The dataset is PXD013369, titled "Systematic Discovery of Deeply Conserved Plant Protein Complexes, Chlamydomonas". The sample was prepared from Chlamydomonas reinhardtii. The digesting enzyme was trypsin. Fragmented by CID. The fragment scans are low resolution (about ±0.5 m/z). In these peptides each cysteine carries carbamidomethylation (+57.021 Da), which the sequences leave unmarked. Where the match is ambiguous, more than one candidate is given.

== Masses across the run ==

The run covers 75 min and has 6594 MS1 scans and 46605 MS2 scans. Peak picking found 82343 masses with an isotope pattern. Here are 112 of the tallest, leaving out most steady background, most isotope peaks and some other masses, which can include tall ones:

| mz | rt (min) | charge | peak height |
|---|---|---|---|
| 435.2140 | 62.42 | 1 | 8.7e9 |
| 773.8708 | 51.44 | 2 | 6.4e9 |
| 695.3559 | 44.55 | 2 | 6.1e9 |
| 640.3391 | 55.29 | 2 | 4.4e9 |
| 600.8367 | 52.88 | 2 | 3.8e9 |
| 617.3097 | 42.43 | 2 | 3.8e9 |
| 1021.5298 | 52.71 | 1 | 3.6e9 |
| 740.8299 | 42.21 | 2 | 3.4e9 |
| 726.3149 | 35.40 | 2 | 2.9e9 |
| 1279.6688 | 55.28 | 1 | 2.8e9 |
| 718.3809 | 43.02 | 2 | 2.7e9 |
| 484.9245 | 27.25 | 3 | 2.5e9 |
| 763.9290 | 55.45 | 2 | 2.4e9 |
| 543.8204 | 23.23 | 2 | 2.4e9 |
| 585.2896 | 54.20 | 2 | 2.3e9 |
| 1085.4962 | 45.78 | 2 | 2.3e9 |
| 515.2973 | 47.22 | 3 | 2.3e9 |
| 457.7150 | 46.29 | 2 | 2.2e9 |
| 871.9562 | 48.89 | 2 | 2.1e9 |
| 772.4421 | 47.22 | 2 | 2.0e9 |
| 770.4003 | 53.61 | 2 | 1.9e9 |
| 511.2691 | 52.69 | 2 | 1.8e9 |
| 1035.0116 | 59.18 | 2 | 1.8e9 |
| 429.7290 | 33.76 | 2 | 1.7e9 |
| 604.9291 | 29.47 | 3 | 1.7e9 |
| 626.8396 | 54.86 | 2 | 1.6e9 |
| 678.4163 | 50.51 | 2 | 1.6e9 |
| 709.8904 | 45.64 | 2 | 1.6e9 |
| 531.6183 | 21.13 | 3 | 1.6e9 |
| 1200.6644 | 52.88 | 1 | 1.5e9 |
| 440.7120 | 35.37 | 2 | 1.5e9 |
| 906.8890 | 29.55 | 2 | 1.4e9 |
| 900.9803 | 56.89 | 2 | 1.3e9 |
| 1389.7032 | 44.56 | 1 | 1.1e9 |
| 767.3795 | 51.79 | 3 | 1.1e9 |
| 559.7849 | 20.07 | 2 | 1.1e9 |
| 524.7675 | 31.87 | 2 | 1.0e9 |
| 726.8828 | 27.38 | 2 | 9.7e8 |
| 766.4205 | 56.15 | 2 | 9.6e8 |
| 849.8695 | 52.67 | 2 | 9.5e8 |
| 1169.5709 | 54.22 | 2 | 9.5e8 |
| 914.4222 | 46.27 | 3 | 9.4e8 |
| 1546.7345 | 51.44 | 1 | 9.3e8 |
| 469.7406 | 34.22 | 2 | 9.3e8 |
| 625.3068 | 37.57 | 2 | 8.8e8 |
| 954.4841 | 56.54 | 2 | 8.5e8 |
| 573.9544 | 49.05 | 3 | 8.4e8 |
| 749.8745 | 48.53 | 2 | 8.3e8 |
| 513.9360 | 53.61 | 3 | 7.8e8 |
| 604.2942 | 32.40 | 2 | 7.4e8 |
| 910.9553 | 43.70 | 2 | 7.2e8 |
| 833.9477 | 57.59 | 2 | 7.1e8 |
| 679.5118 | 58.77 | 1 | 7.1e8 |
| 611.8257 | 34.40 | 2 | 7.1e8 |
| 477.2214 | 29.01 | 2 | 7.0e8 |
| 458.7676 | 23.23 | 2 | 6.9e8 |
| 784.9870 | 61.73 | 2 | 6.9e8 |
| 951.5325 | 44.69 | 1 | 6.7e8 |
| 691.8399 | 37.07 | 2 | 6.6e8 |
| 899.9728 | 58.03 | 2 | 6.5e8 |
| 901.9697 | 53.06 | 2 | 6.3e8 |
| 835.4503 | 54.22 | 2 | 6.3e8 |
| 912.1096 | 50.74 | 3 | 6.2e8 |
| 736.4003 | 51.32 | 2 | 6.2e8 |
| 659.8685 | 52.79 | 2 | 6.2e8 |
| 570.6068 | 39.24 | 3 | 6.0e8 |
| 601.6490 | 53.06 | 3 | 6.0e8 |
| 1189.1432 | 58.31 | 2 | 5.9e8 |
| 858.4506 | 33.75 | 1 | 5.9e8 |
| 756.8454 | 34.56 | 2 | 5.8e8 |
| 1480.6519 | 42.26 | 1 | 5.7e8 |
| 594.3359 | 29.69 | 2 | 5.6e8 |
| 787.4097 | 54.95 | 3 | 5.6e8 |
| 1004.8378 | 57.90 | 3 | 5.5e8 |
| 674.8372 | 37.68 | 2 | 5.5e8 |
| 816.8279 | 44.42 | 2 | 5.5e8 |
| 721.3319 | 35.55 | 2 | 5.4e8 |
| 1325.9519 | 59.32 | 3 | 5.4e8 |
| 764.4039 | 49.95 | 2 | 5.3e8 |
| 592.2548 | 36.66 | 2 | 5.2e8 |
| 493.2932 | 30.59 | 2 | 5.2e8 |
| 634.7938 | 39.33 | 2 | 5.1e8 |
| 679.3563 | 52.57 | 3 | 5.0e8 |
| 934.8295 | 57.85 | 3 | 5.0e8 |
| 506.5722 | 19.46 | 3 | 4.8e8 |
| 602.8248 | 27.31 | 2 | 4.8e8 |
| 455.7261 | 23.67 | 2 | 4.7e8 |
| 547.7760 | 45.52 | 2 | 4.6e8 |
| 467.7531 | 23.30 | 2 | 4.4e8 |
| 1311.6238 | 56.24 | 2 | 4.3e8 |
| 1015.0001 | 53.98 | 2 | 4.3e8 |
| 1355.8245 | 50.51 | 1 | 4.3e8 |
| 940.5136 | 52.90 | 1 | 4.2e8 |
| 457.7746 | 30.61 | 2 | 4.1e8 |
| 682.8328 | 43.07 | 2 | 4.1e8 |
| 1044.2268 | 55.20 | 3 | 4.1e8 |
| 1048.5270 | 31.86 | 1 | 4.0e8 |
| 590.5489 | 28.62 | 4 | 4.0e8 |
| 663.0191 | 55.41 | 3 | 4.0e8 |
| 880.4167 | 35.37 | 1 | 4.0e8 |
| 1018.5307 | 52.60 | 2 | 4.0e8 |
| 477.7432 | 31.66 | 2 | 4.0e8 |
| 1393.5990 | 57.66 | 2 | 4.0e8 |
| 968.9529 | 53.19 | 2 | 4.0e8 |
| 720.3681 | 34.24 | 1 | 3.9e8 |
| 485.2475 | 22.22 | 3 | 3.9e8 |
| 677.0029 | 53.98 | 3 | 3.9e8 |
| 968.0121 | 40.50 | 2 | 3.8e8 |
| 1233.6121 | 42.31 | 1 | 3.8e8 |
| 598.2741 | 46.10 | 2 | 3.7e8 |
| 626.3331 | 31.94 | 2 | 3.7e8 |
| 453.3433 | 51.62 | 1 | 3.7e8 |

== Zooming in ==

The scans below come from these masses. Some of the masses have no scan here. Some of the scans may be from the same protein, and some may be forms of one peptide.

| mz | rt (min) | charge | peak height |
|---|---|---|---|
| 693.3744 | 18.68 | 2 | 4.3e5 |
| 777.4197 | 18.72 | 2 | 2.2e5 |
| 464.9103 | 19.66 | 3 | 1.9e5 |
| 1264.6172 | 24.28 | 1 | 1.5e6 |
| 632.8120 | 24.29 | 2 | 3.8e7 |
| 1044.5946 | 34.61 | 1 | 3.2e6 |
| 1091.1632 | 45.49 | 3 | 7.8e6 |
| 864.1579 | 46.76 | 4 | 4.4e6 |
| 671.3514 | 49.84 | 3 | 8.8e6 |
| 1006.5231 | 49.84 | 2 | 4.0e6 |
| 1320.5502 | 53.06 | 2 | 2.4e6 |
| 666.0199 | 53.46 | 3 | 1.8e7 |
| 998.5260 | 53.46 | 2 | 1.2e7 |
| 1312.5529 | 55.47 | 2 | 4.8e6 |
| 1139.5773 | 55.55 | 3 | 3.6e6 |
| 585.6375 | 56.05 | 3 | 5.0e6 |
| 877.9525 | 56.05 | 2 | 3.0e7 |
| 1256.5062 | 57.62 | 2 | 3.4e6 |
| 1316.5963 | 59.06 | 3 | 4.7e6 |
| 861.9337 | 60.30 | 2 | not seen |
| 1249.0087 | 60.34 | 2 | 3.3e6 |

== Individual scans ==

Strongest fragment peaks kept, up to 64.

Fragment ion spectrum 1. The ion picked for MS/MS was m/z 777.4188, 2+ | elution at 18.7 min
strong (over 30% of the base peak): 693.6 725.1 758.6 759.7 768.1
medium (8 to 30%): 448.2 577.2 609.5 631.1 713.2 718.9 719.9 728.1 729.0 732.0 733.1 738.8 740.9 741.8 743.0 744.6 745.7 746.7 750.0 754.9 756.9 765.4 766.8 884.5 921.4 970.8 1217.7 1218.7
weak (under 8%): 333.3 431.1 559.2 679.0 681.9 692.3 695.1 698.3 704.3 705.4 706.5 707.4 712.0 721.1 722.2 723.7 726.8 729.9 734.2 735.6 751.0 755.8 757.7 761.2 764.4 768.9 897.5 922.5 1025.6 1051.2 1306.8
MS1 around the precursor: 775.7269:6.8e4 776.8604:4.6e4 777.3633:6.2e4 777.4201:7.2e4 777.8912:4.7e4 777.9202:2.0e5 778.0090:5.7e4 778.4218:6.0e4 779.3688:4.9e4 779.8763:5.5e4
Suggested sequence: PAPAPAKPAQTFETK (0.60)
Annotation:
609.5: y11^2+
693.6: y13^2+
719.9: y14-18^2+
729.0: y14^2+
768.1: precursor-18^2+
921.4: y8
922.5: y8 13C
1217.7: y11
1218.7: y11 13C
1306.8: b13

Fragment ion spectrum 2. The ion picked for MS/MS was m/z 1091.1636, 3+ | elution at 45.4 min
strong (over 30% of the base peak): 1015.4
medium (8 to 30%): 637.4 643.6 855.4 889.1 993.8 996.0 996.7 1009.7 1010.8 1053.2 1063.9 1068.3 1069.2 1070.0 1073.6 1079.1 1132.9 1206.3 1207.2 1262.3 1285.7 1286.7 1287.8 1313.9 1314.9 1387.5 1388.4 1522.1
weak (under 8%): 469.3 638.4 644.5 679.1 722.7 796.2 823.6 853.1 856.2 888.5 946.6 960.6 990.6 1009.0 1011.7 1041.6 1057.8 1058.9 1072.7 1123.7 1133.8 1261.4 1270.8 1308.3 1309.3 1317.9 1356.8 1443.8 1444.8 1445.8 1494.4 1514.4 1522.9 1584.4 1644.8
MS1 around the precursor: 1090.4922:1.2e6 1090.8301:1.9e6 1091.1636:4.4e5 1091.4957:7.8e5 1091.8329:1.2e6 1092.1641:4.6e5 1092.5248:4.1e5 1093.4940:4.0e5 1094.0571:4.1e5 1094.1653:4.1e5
Suggested sequence: INGPDM[Oxidation]SQFEDEDANFSAPVEHSVPAPQPK with an M+2 precursor (0.50); else INGPDM[Oxidation]SQFEDEDAN[Deamidated]FSAPVEHSVPAPQPK with an M+1 precursor (0.45)
Either deamidation, or the instrument picked a heavier isotope.
Annotation (best match):
469.3: y4
637.4: y6
638.4: y6 13C
643.6: y12^2+
679.1: y13^2+
796.2: y15^2+
823.6: y8
853.1: y16^2+
888.5: y17^2+
960.6: y9
996.0: y27^3+
1010.8: y19^2+
1041.6: b19^2+
1053.2: y29^3+
1068.3: y20^2+
1132.9: y21^2+
1206.3: y22^2+
1285.7: y12
1286.7: y12 13C
1313.9: y24^2+
1356.8: y13
1387.5: y25^2+
1443.8: y14
1444.8: y26^2+
1494.4: b13
1522.1: y28^2+

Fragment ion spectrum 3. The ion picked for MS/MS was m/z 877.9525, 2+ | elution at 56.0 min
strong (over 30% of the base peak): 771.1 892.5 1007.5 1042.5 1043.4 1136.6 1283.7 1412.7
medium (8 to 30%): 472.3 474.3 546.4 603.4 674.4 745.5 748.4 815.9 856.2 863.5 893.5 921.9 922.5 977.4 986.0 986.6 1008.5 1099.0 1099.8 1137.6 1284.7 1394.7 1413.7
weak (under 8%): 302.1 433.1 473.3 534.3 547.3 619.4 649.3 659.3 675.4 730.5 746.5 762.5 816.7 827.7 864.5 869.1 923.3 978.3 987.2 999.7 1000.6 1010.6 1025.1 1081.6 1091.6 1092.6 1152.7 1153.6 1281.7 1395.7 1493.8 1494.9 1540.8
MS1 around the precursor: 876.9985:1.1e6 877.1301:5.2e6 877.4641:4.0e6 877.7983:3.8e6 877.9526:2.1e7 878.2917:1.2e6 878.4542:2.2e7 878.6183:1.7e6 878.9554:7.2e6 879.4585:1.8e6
Suggested sequence: TLKEFEDFAAELVSR (0.99)
Annotation:
472.3: b4
473.3: b4 13C
474.3: y4
603.4: y5
619.4: b5
674.4: y6
675.4: y6 13C
730.5: b6-18
745.5: y7
746.5: y7 13C
748.4: b6
771.1: y13^2+
827.7: y14^2+
863.5: b7
864.5: b7 13C
869.1: precursor-18^2+
892.5: y8
893.5: y8 13C
1007.5: y9
1008.5: y9 13C
1010.6: b8
1081.6: b9
1136.6: y10
1137.6: y10 13C
1152.7: b10
1153.6: b10 13C
1281.7: b11
1283.7: y11
1284.7: y11 13C
1394.7: b12
1412.7: y12
1413.7: y12 13C
1493.8: b13
1494.9: b13 13C
1540.8: y13

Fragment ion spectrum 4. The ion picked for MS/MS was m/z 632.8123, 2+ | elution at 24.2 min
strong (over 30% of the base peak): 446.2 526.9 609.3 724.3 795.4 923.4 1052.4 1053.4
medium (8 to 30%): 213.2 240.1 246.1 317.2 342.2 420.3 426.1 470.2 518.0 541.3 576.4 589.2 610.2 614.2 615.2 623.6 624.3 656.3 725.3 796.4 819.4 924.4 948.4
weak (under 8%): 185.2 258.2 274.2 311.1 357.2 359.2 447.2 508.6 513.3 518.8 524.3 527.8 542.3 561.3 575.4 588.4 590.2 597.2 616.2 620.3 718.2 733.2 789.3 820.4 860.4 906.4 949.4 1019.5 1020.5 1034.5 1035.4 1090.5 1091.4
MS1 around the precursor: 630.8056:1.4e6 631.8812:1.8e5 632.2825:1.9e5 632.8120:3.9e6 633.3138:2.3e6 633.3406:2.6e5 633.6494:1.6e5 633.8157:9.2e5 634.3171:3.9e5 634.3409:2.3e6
Suggested sequence: LVEQADYEAAR (0.99)
Annotation:
185.2: a2
213.2: b2
246.1: y2
317.2: y3
342.2: b3
446.2: y4
447.2: y4 13C
470.2: b4
513.3: a5
524.3: b5-17
526.9: y9^2+
541.3: b5
542.3: b5 13C
576.4: y10^2+
609.3: y5
610.2: y5 13C
623.6: precursor-18^2+
656.3: b6
724.3: y6
725.3: y6 13C
795.4: y7
796.4: y7 13C
819.4: b7
820.4: b7 13C
906.4: y8-17
923.4: y8
924.4: y8 13C
948.4: b8
949.4: b8 13C
1019.5: b9
1020.5: b9 13C
1034.5: y9-18
1035.4: y9-17
1052.4: y9
1053.4: y9 13C
1090.5: b10
1091.4: b10 13C

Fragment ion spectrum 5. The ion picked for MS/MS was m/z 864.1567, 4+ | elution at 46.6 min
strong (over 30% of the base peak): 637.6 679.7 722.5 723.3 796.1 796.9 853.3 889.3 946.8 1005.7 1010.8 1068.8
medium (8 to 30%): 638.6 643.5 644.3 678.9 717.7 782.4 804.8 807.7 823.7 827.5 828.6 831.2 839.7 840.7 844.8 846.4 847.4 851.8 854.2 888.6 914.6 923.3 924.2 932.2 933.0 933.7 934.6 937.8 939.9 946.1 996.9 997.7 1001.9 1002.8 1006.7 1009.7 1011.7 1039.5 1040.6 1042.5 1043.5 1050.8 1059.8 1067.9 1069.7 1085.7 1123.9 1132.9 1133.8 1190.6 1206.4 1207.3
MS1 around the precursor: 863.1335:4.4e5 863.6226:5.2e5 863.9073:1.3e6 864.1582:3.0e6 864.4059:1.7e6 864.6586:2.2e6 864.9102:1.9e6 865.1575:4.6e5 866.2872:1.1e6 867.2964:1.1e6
Suggested sequence: AKIN[Deamidated]GPDMSQFEDEDANFSAPVEHSVPAPQPK (0.45); else AKINGPDMSQFEDEDANFSAPVEHSVPAPQPK with an M+1 precursor (0.30); else AKINGPDMSQ[Deamidated]FEDEDANFSAPVEHSVPAPQPK (0.05)
Either deamidation, or the instrument picked a heavier isotope.
Annotation (best match):
637.6: y6
638.6: y6 13C
722.5: y14^2+
782.4: b14^2+
796.1: y15^2+
823.7: y8
853.3: y16^2+
888.6: y17^2+
946.1: y18^2+
1005.7: b18^2+
1010.8: y19^2+
1067.9: y20^2+
1190.6: b11
1206.4: y22^2+

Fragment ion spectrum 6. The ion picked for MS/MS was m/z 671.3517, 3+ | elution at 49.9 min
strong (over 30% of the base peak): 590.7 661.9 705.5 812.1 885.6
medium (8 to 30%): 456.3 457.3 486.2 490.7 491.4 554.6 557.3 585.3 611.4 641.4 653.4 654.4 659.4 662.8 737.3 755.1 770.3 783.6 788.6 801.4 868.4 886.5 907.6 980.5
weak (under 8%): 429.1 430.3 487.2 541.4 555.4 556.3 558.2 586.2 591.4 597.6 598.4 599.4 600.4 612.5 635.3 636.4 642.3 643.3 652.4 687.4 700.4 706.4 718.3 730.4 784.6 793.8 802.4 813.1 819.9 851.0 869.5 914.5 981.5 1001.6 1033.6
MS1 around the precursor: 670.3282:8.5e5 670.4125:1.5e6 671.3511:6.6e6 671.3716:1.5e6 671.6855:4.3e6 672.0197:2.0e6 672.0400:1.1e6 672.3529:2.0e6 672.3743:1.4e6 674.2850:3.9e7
Suggested sequence: ELFGGVSTLKPLESYM[Oxidation]PK (0.99)
Annotation:
486.2: b5-18
487.2: b5-18 13C
590.7: y16^3+
611.4: y10^2+
641.4: y5
642.3: y5 13C
661.9: y11^2+
705.5: y12^2+
755.1: y13^2+
770.3: y6
783.6: y14^2+
812.1: y15^2+
885.6: y16^2+
980.5: y8
981.5: y8 13C

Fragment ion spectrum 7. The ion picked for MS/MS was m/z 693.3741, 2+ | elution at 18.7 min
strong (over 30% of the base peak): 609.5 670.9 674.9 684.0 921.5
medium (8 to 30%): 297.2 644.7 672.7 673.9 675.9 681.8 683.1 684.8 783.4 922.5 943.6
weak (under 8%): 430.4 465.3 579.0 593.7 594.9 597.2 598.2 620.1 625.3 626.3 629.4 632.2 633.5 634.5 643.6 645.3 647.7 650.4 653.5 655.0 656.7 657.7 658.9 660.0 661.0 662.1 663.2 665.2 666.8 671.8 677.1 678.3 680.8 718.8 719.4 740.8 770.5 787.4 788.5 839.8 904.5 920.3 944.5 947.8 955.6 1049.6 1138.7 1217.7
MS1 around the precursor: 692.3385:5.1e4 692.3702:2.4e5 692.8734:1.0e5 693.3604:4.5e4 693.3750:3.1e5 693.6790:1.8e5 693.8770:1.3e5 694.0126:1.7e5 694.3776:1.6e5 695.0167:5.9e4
Suggested sequence: PAPAKPAQTFETK (0.99)
Annotation:
465.3: b5
609.5: y11^2+
625.3: y5
633.5: b7
644.7: y12^2+
684.0: precursor-18^2+
904.5: y8-17
921.5: y8
922.5: y8 13C
1049.6: y9
1138.7: b11
1217.7: y11

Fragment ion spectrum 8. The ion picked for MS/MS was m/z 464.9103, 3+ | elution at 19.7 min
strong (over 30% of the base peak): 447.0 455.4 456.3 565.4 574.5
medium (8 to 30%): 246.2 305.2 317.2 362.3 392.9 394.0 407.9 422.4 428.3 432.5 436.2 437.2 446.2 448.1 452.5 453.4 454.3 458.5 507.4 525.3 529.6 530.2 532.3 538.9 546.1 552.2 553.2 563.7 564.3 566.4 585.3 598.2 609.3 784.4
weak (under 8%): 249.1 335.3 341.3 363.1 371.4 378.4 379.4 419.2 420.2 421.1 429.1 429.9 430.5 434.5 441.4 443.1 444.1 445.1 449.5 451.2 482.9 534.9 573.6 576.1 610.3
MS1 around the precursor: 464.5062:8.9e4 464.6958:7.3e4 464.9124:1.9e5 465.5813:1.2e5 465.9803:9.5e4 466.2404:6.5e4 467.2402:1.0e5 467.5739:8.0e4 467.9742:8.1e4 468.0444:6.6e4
Against scan 4, this peptide measures about 128.10 Da heavier. The peaks in common include that scan's y2, y3, y4 and y5. Shifted by that mass: that scan's b2 to 341.3 (b3 here), b4 to 598.2 (b5 here), b6 to 784.4 (b7 here).
Suggested sequence: KLVEQADYEAAR (0.99)
Annotation:
246.2: y2
317.2: y3
335.3: b6^2+
341.3: b3
392.9: b7^2+
446.2: y4
538.9: b9^2+
565.4: b10-18^2+
574.5: b10^2+
598.2: b5
609.3: y5
784.4: b7

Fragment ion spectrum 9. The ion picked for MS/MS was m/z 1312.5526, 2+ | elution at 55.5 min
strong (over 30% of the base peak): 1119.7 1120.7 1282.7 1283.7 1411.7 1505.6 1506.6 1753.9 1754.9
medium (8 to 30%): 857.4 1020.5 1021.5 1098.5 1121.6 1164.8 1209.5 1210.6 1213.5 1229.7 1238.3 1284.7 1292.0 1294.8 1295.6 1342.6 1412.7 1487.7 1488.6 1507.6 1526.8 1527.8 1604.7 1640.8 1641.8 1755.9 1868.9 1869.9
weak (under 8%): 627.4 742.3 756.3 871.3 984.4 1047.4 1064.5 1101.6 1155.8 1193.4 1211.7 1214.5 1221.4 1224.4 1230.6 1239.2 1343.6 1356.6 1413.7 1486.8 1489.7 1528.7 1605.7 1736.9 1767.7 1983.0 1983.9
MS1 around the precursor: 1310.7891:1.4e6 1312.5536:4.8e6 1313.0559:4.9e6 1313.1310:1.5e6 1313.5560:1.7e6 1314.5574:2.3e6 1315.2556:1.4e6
Suggested sequence: KGLSAGLDDYVYEDNLDNDDDFM (0.99)
Annotation:
627.4: b7
742.3: b8
756.3: y6
857.4: b9
871.3: y7
984.4: y8
1020.5: b10
1021.5: b10 13C
1098.5: y9
1101.6: b11-18
1119.7: b11
1120.7: b11 13C
1164.8: b21^2+
1213.5: y10
1214.5: y10 13C
1238.3: b22^2+
1282.7: b12
1283.7: b12 13C
1342.6: y11
1343.6: y11 13C
1411.7: b13
1412.7: b13 13C
1488.6: y12-17
1489.7: y12-17 13C
1505.6: y12
1506.6: y12 13C
1526.8: b14
1527.8: b14 13C
1604.7: y13
1605.7: y13 13C
1640.8: b15
1641.8: b15 13C
1736.9: b16-17
1753.9: b16
1754.9: b16 13C
1767.7: y14
1868.9: b17
1869.9: b17 13C
1983.0: b18
1983.9: b18 13C

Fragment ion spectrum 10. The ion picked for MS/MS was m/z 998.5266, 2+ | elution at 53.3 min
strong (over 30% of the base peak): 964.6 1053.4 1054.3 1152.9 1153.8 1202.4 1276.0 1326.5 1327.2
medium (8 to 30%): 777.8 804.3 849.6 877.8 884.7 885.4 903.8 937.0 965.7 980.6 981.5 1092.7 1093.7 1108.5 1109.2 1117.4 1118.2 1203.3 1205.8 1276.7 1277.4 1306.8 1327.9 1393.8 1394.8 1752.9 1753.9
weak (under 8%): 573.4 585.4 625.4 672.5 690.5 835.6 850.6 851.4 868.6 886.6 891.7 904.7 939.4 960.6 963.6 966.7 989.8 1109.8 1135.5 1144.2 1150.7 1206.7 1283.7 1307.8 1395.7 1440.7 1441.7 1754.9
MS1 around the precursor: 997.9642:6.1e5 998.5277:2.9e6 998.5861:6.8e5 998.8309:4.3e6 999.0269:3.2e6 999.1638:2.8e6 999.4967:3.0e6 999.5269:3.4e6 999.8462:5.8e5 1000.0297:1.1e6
Against scan 6, this peptide measures about 15.99 Da lighter. Shifted by that mass, divided by the ion's charge: scan 6's y5 to 625.4, y8 to 964.6, y15^2+ to 804.3, y16^2+ to 877.8.
Suggested sequence: ELFGGVSTLKPLESYMPK (0.99)
Annotation:
585.4: b6-18
625.4: y5
672.5: b7-18
690.5: b7
804.3: y15^2+
877.8: y16^2+
964.6: y8
965.7: y8 13C
989.8: precursor-18^2+
1092.7: y9
1093.7: y9 13C
1205.8: y10
1206.7: y10 13C
1306.8: y11
1307.8: y11 13C
1393.8: y12
1394.8: y12 13C
1440.7: b14-18
1752.9: b16
1753.9: y16
1754.9: y16 13C

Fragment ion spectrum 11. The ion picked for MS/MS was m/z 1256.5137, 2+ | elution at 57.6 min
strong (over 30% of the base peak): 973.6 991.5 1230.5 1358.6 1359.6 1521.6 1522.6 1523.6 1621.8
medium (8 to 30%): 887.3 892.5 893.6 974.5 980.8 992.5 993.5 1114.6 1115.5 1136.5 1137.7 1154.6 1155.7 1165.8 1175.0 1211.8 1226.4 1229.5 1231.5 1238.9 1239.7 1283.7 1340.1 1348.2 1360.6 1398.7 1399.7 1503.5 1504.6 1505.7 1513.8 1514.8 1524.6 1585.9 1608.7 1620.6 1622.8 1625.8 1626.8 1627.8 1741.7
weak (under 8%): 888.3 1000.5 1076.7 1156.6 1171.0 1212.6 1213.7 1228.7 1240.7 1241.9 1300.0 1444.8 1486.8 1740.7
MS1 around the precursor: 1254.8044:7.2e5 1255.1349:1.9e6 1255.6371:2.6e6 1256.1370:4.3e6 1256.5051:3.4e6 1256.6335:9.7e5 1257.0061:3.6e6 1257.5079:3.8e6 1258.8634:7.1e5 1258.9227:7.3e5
Suggested sequence: GLSAGLDDYVYEDNLDNDDDFM[Oxidation] (0.90)
Annotation:
887.3: y7
888.3: y7 13C
892.5: b9
893.6: b9 13C
973.6: b10-18
974.5: b10-18 13C
991.5: b10
1000.5: y8
1114.6: y9
1115.5: y9 13C
1136.5: b11-18
1154.6: b11
1229.5: y10
1283.7: b12
1358.6: y11
1359.6: y11 13C
1398.7: b13
1503.5: y12-18
1521.6: y12
1608.7: b15-17
1620.6: y13
1625.8: b15
1740.7: b16

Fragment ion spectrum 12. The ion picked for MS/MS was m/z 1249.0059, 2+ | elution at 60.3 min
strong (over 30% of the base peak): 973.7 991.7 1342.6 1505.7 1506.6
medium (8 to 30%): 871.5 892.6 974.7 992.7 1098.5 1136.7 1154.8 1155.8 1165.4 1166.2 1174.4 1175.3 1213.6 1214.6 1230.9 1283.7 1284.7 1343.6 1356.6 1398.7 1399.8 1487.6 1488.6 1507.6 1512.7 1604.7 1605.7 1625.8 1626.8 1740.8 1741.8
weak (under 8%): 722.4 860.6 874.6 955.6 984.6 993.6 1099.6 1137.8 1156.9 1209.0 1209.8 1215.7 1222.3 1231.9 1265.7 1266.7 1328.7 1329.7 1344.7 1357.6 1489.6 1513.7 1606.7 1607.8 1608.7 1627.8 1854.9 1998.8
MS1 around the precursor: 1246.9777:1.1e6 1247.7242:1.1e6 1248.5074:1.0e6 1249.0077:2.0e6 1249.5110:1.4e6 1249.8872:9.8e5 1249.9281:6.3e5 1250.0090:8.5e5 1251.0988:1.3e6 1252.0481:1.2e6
Suggested sequence: GLSAGLDDYVYEDNLDNDDDFM with an M+1 precursor (0.90)
Annotation:
871.5: y7
874.6: b9-18
892.6: b9
973.7: b10-18
974.7: b10-18 13C
984.6: y8
991.7: b10
992.7: b10 13C
1098.5: y9
1099.6: y9 13C
1136.7: b11-18
1137.8: b11-18 13C
1154.8: b11
1155.8: b11 13C
1213.6: y10
1214.6: y10 13C
1265.7: b12-18
1266.7: b12-18 13C
1283.7: b12
1284.7: b12 13C
1342.6: y11
1343.6: y11 13C
1398.7: b13
1399.8: b13 13C
1487.6: y12-18
1488.6: y12-17
1489.6: y12-17 13C
1505.7: y12
1506.6: y12 13C
1512.7: b14
1513.7: b14 13C
1604.7: y13
1605.7: y13 13C
1608.7: b15-17
1625.8: b15
1626.8: b15 13C
1740.8: b16
1741.8: b16 13C
1854.9: b17

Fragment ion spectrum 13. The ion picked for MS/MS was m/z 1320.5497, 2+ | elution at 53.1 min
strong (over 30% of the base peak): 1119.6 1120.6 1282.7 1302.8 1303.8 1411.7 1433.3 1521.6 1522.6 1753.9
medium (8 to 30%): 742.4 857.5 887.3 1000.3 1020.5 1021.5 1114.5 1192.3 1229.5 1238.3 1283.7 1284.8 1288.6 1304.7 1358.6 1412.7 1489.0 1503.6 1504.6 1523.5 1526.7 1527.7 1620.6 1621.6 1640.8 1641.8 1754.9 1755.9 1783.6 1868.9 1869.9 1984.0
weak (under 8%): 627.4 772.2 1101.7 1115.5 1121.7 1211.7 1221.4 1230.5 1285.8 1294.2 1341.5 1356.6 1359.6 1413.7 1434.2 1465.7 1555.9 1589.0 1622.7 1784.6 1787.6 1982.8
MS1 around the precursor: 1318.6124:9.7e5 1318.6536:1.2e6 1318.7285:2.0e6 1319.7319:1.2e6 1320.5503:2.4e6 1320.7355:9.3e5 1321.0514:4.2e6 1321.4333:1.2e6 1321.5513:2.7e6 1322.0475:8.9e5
Against scan 9, the neutral mass is about 15.99 Da heavier. Recurring here: scan 9's b12, b13, b14, b15, b16, b17, b18 and b22^2+. Moved by the same mass: that scan's y6 to 772.2, y7 to 887.3, y8 to 1000.3, y9 to 1114.5, y10 to 1229.5.
Suggested sequence: KGLSAGLDDYVYEDNLDNDDDFM[Oxidation] (0.99)
Annotation:
627.4: b7
742.4: b8
772.2: y6
857.5: b9
887.3: y7
1000.3: y8
1020.5: b10
1021.5: b10 13C
1101.7: b11-18
1114.5: y9
1115.5: y9 13C
1119.6: b11
1120.6: b11 13C
1229.5: y10
1230.5: y10 13C
1238.3: b22^2+
1282.7: b12
1283.7: b12 13C
1341.5: y11-17
1358.6: y11
1359.6: y11 13C
1411.7: b13
1412.7: b13 13C
1503.6: y12-18
1504.6: y12-17
1521.6: y12
1522.6: y12 13C
1526.7: b14
1527.7: b14 13C
1620.6: y13
1621.6: y13 13C
1640.8: b15
1641.8: b15 13C
1753.9: b16
1754.9: b16 13C
1783.6: y14
1784.6: y14 13C
1868.9: b17
1869.9: b17 13C
1982.8: b18
1984.0: b18 13C

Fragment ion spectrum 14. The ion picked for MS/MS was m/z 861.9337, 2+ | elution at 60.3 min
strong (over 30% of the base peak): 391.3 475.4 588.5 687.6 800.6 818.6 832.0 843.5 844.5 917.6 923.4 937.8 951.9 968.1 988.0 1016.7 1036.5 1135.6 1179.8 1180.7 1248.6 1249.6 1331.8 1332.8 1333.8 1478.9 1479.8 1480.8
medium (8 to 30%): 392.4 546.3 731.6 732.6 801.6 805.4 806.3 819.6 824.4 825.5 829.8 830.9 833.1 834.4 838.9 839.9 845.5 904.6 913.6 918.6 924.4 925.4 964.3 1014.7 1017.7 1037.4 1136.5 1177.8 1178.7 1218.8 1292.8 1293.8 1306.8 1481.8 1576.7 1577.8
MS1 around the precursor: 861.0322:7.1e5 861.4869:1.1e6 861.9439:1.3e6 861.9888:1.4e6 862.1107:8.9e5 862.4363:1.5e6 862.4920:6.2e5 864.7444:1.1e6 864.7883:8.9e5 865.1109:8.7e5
Suggested sequence: [Acetyl]-MNEEYDVIVLGTGLK (0.99)
Annotation:
475.4: y5
546.3: b4
588.5: y6
687.6: y7
800.6: y8
801.6: y8 13C
824.4: b6
825.5: b6 13C
923.4: b7
924.4: b7 13C
1014.7: y10
1036.5: b8
1037.4: b8 13C
1135.6: b9
1136.5: b9 13C
1177.8: y11
1178.7: y11 13C
1248.6: b10
1249.6: b10 13C
1306.8: y12
1576.7: b14
1577.8: b14 13C

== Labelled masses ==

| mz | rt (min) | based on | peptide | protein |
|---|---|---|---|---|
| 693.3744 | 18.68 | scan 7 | PAPAKPAQTFETK | Uncharacterized protein (A0A2K3DRI2) |
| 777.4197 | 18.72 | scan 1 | PAPAPAKPAQTFETK (uncertain) | Uncharacterized protein (A0A2K3DRI2), if the peptide is right |
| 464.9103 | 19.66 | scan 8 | KLVEQADYEAAR | Uncharacterized protein (A0A2K3DRI2) |
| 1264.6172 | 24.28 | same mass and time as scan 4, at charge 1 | LVEQADYEAAR | Uncharacterized protein (A0A2K3DRI2) |
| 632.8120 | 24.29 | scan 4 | LVEQADYEAAR | Uncharacterized protein (A0A2K3DRI2) |
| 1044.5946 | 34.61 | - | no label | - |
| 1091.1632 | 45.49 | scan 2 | INGPDM[Oxidation]SQFEDEDANFSAPVEHSVPAPQPK with an M+2 precursor (uncertain) | Uncharacterized protein (A0A2K3DRI2) |
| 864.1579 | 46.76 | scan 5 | AKIN[Deamidated]GPDMSQFEDEDANFSAPVEHSVPAPQPK (uncertain) | Uncharacterized protein (A0A2K3DRI2) |
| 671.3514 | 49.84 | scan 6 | ELFGGVSTLKPLESYM[Oxidation]PK | Uncharacterized protein (A0A2K3DRI2) |
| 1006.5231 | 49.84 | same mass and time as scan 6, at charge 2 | ELFGGVSTLKPLESYM[Oxidation]PK | Uncharacterized protein (A0A2K3DRI2) |
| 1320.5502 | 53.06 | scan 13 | KGLSAGLDDYVYEDNLDNDDDFM[Oxidation] | Uncharacterized protein (A0A2K3DRI2) |
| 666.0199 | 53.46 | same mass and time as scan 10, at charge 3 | ELFGGVSTLKPLESYMPK | Uncharacterized protein (A0A2K3DRI2) |
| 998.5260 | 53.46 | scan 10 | ELFGGVSTLKPLESYMPK | Uncharacterized protein (A0A2K3DRI2) |
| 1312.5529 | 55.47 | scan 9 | KGLSAGLDDYVYEDNLDNDDDFM | Uncharacterized protein (A0A2K3DRI2) |
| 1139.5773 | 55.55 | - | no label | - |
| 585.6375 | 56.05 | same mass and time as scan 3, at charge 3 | TLKEFEDFAAELVSR | Uncharacterized protein (A0A2K3DRI2) |
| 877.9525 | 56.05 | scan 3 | TLKEFEDFAAELVSR | Uncharacterized protein (A0A2K3DRI2) |
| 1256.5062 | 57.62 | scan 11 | GLSAGLDDYVYEDNLDNDDDFM[Oxidation] | Uncharacterized protein (A0A2K3DRI2) |
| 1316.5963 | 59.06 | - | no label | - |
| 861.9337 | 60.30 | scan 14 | [Acetyl]-MNEEYDVIVLGTGLK | Guanosine nucleotide diphosphate dissociation inhibitor (A8J146) |
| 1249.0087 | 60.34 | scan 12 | GLSAGLDDYVYEDNLDNDDDFM with an M+1 precursor | Uncharacterized protein (A0A2K3DRI2) |

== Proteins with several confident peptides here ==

- Scans 2, 3, 4, 5, 6, 7, 8, 9, 10, 11, 12 and 13: 9 peptides of Uncharacterized protein (CHLRE_06g308850v5, A0A2K3DRI2). These scans cover residues 22-34, 40-71, 102-146 and 214-236 of its 236 residues. Scan 1 may belong here too.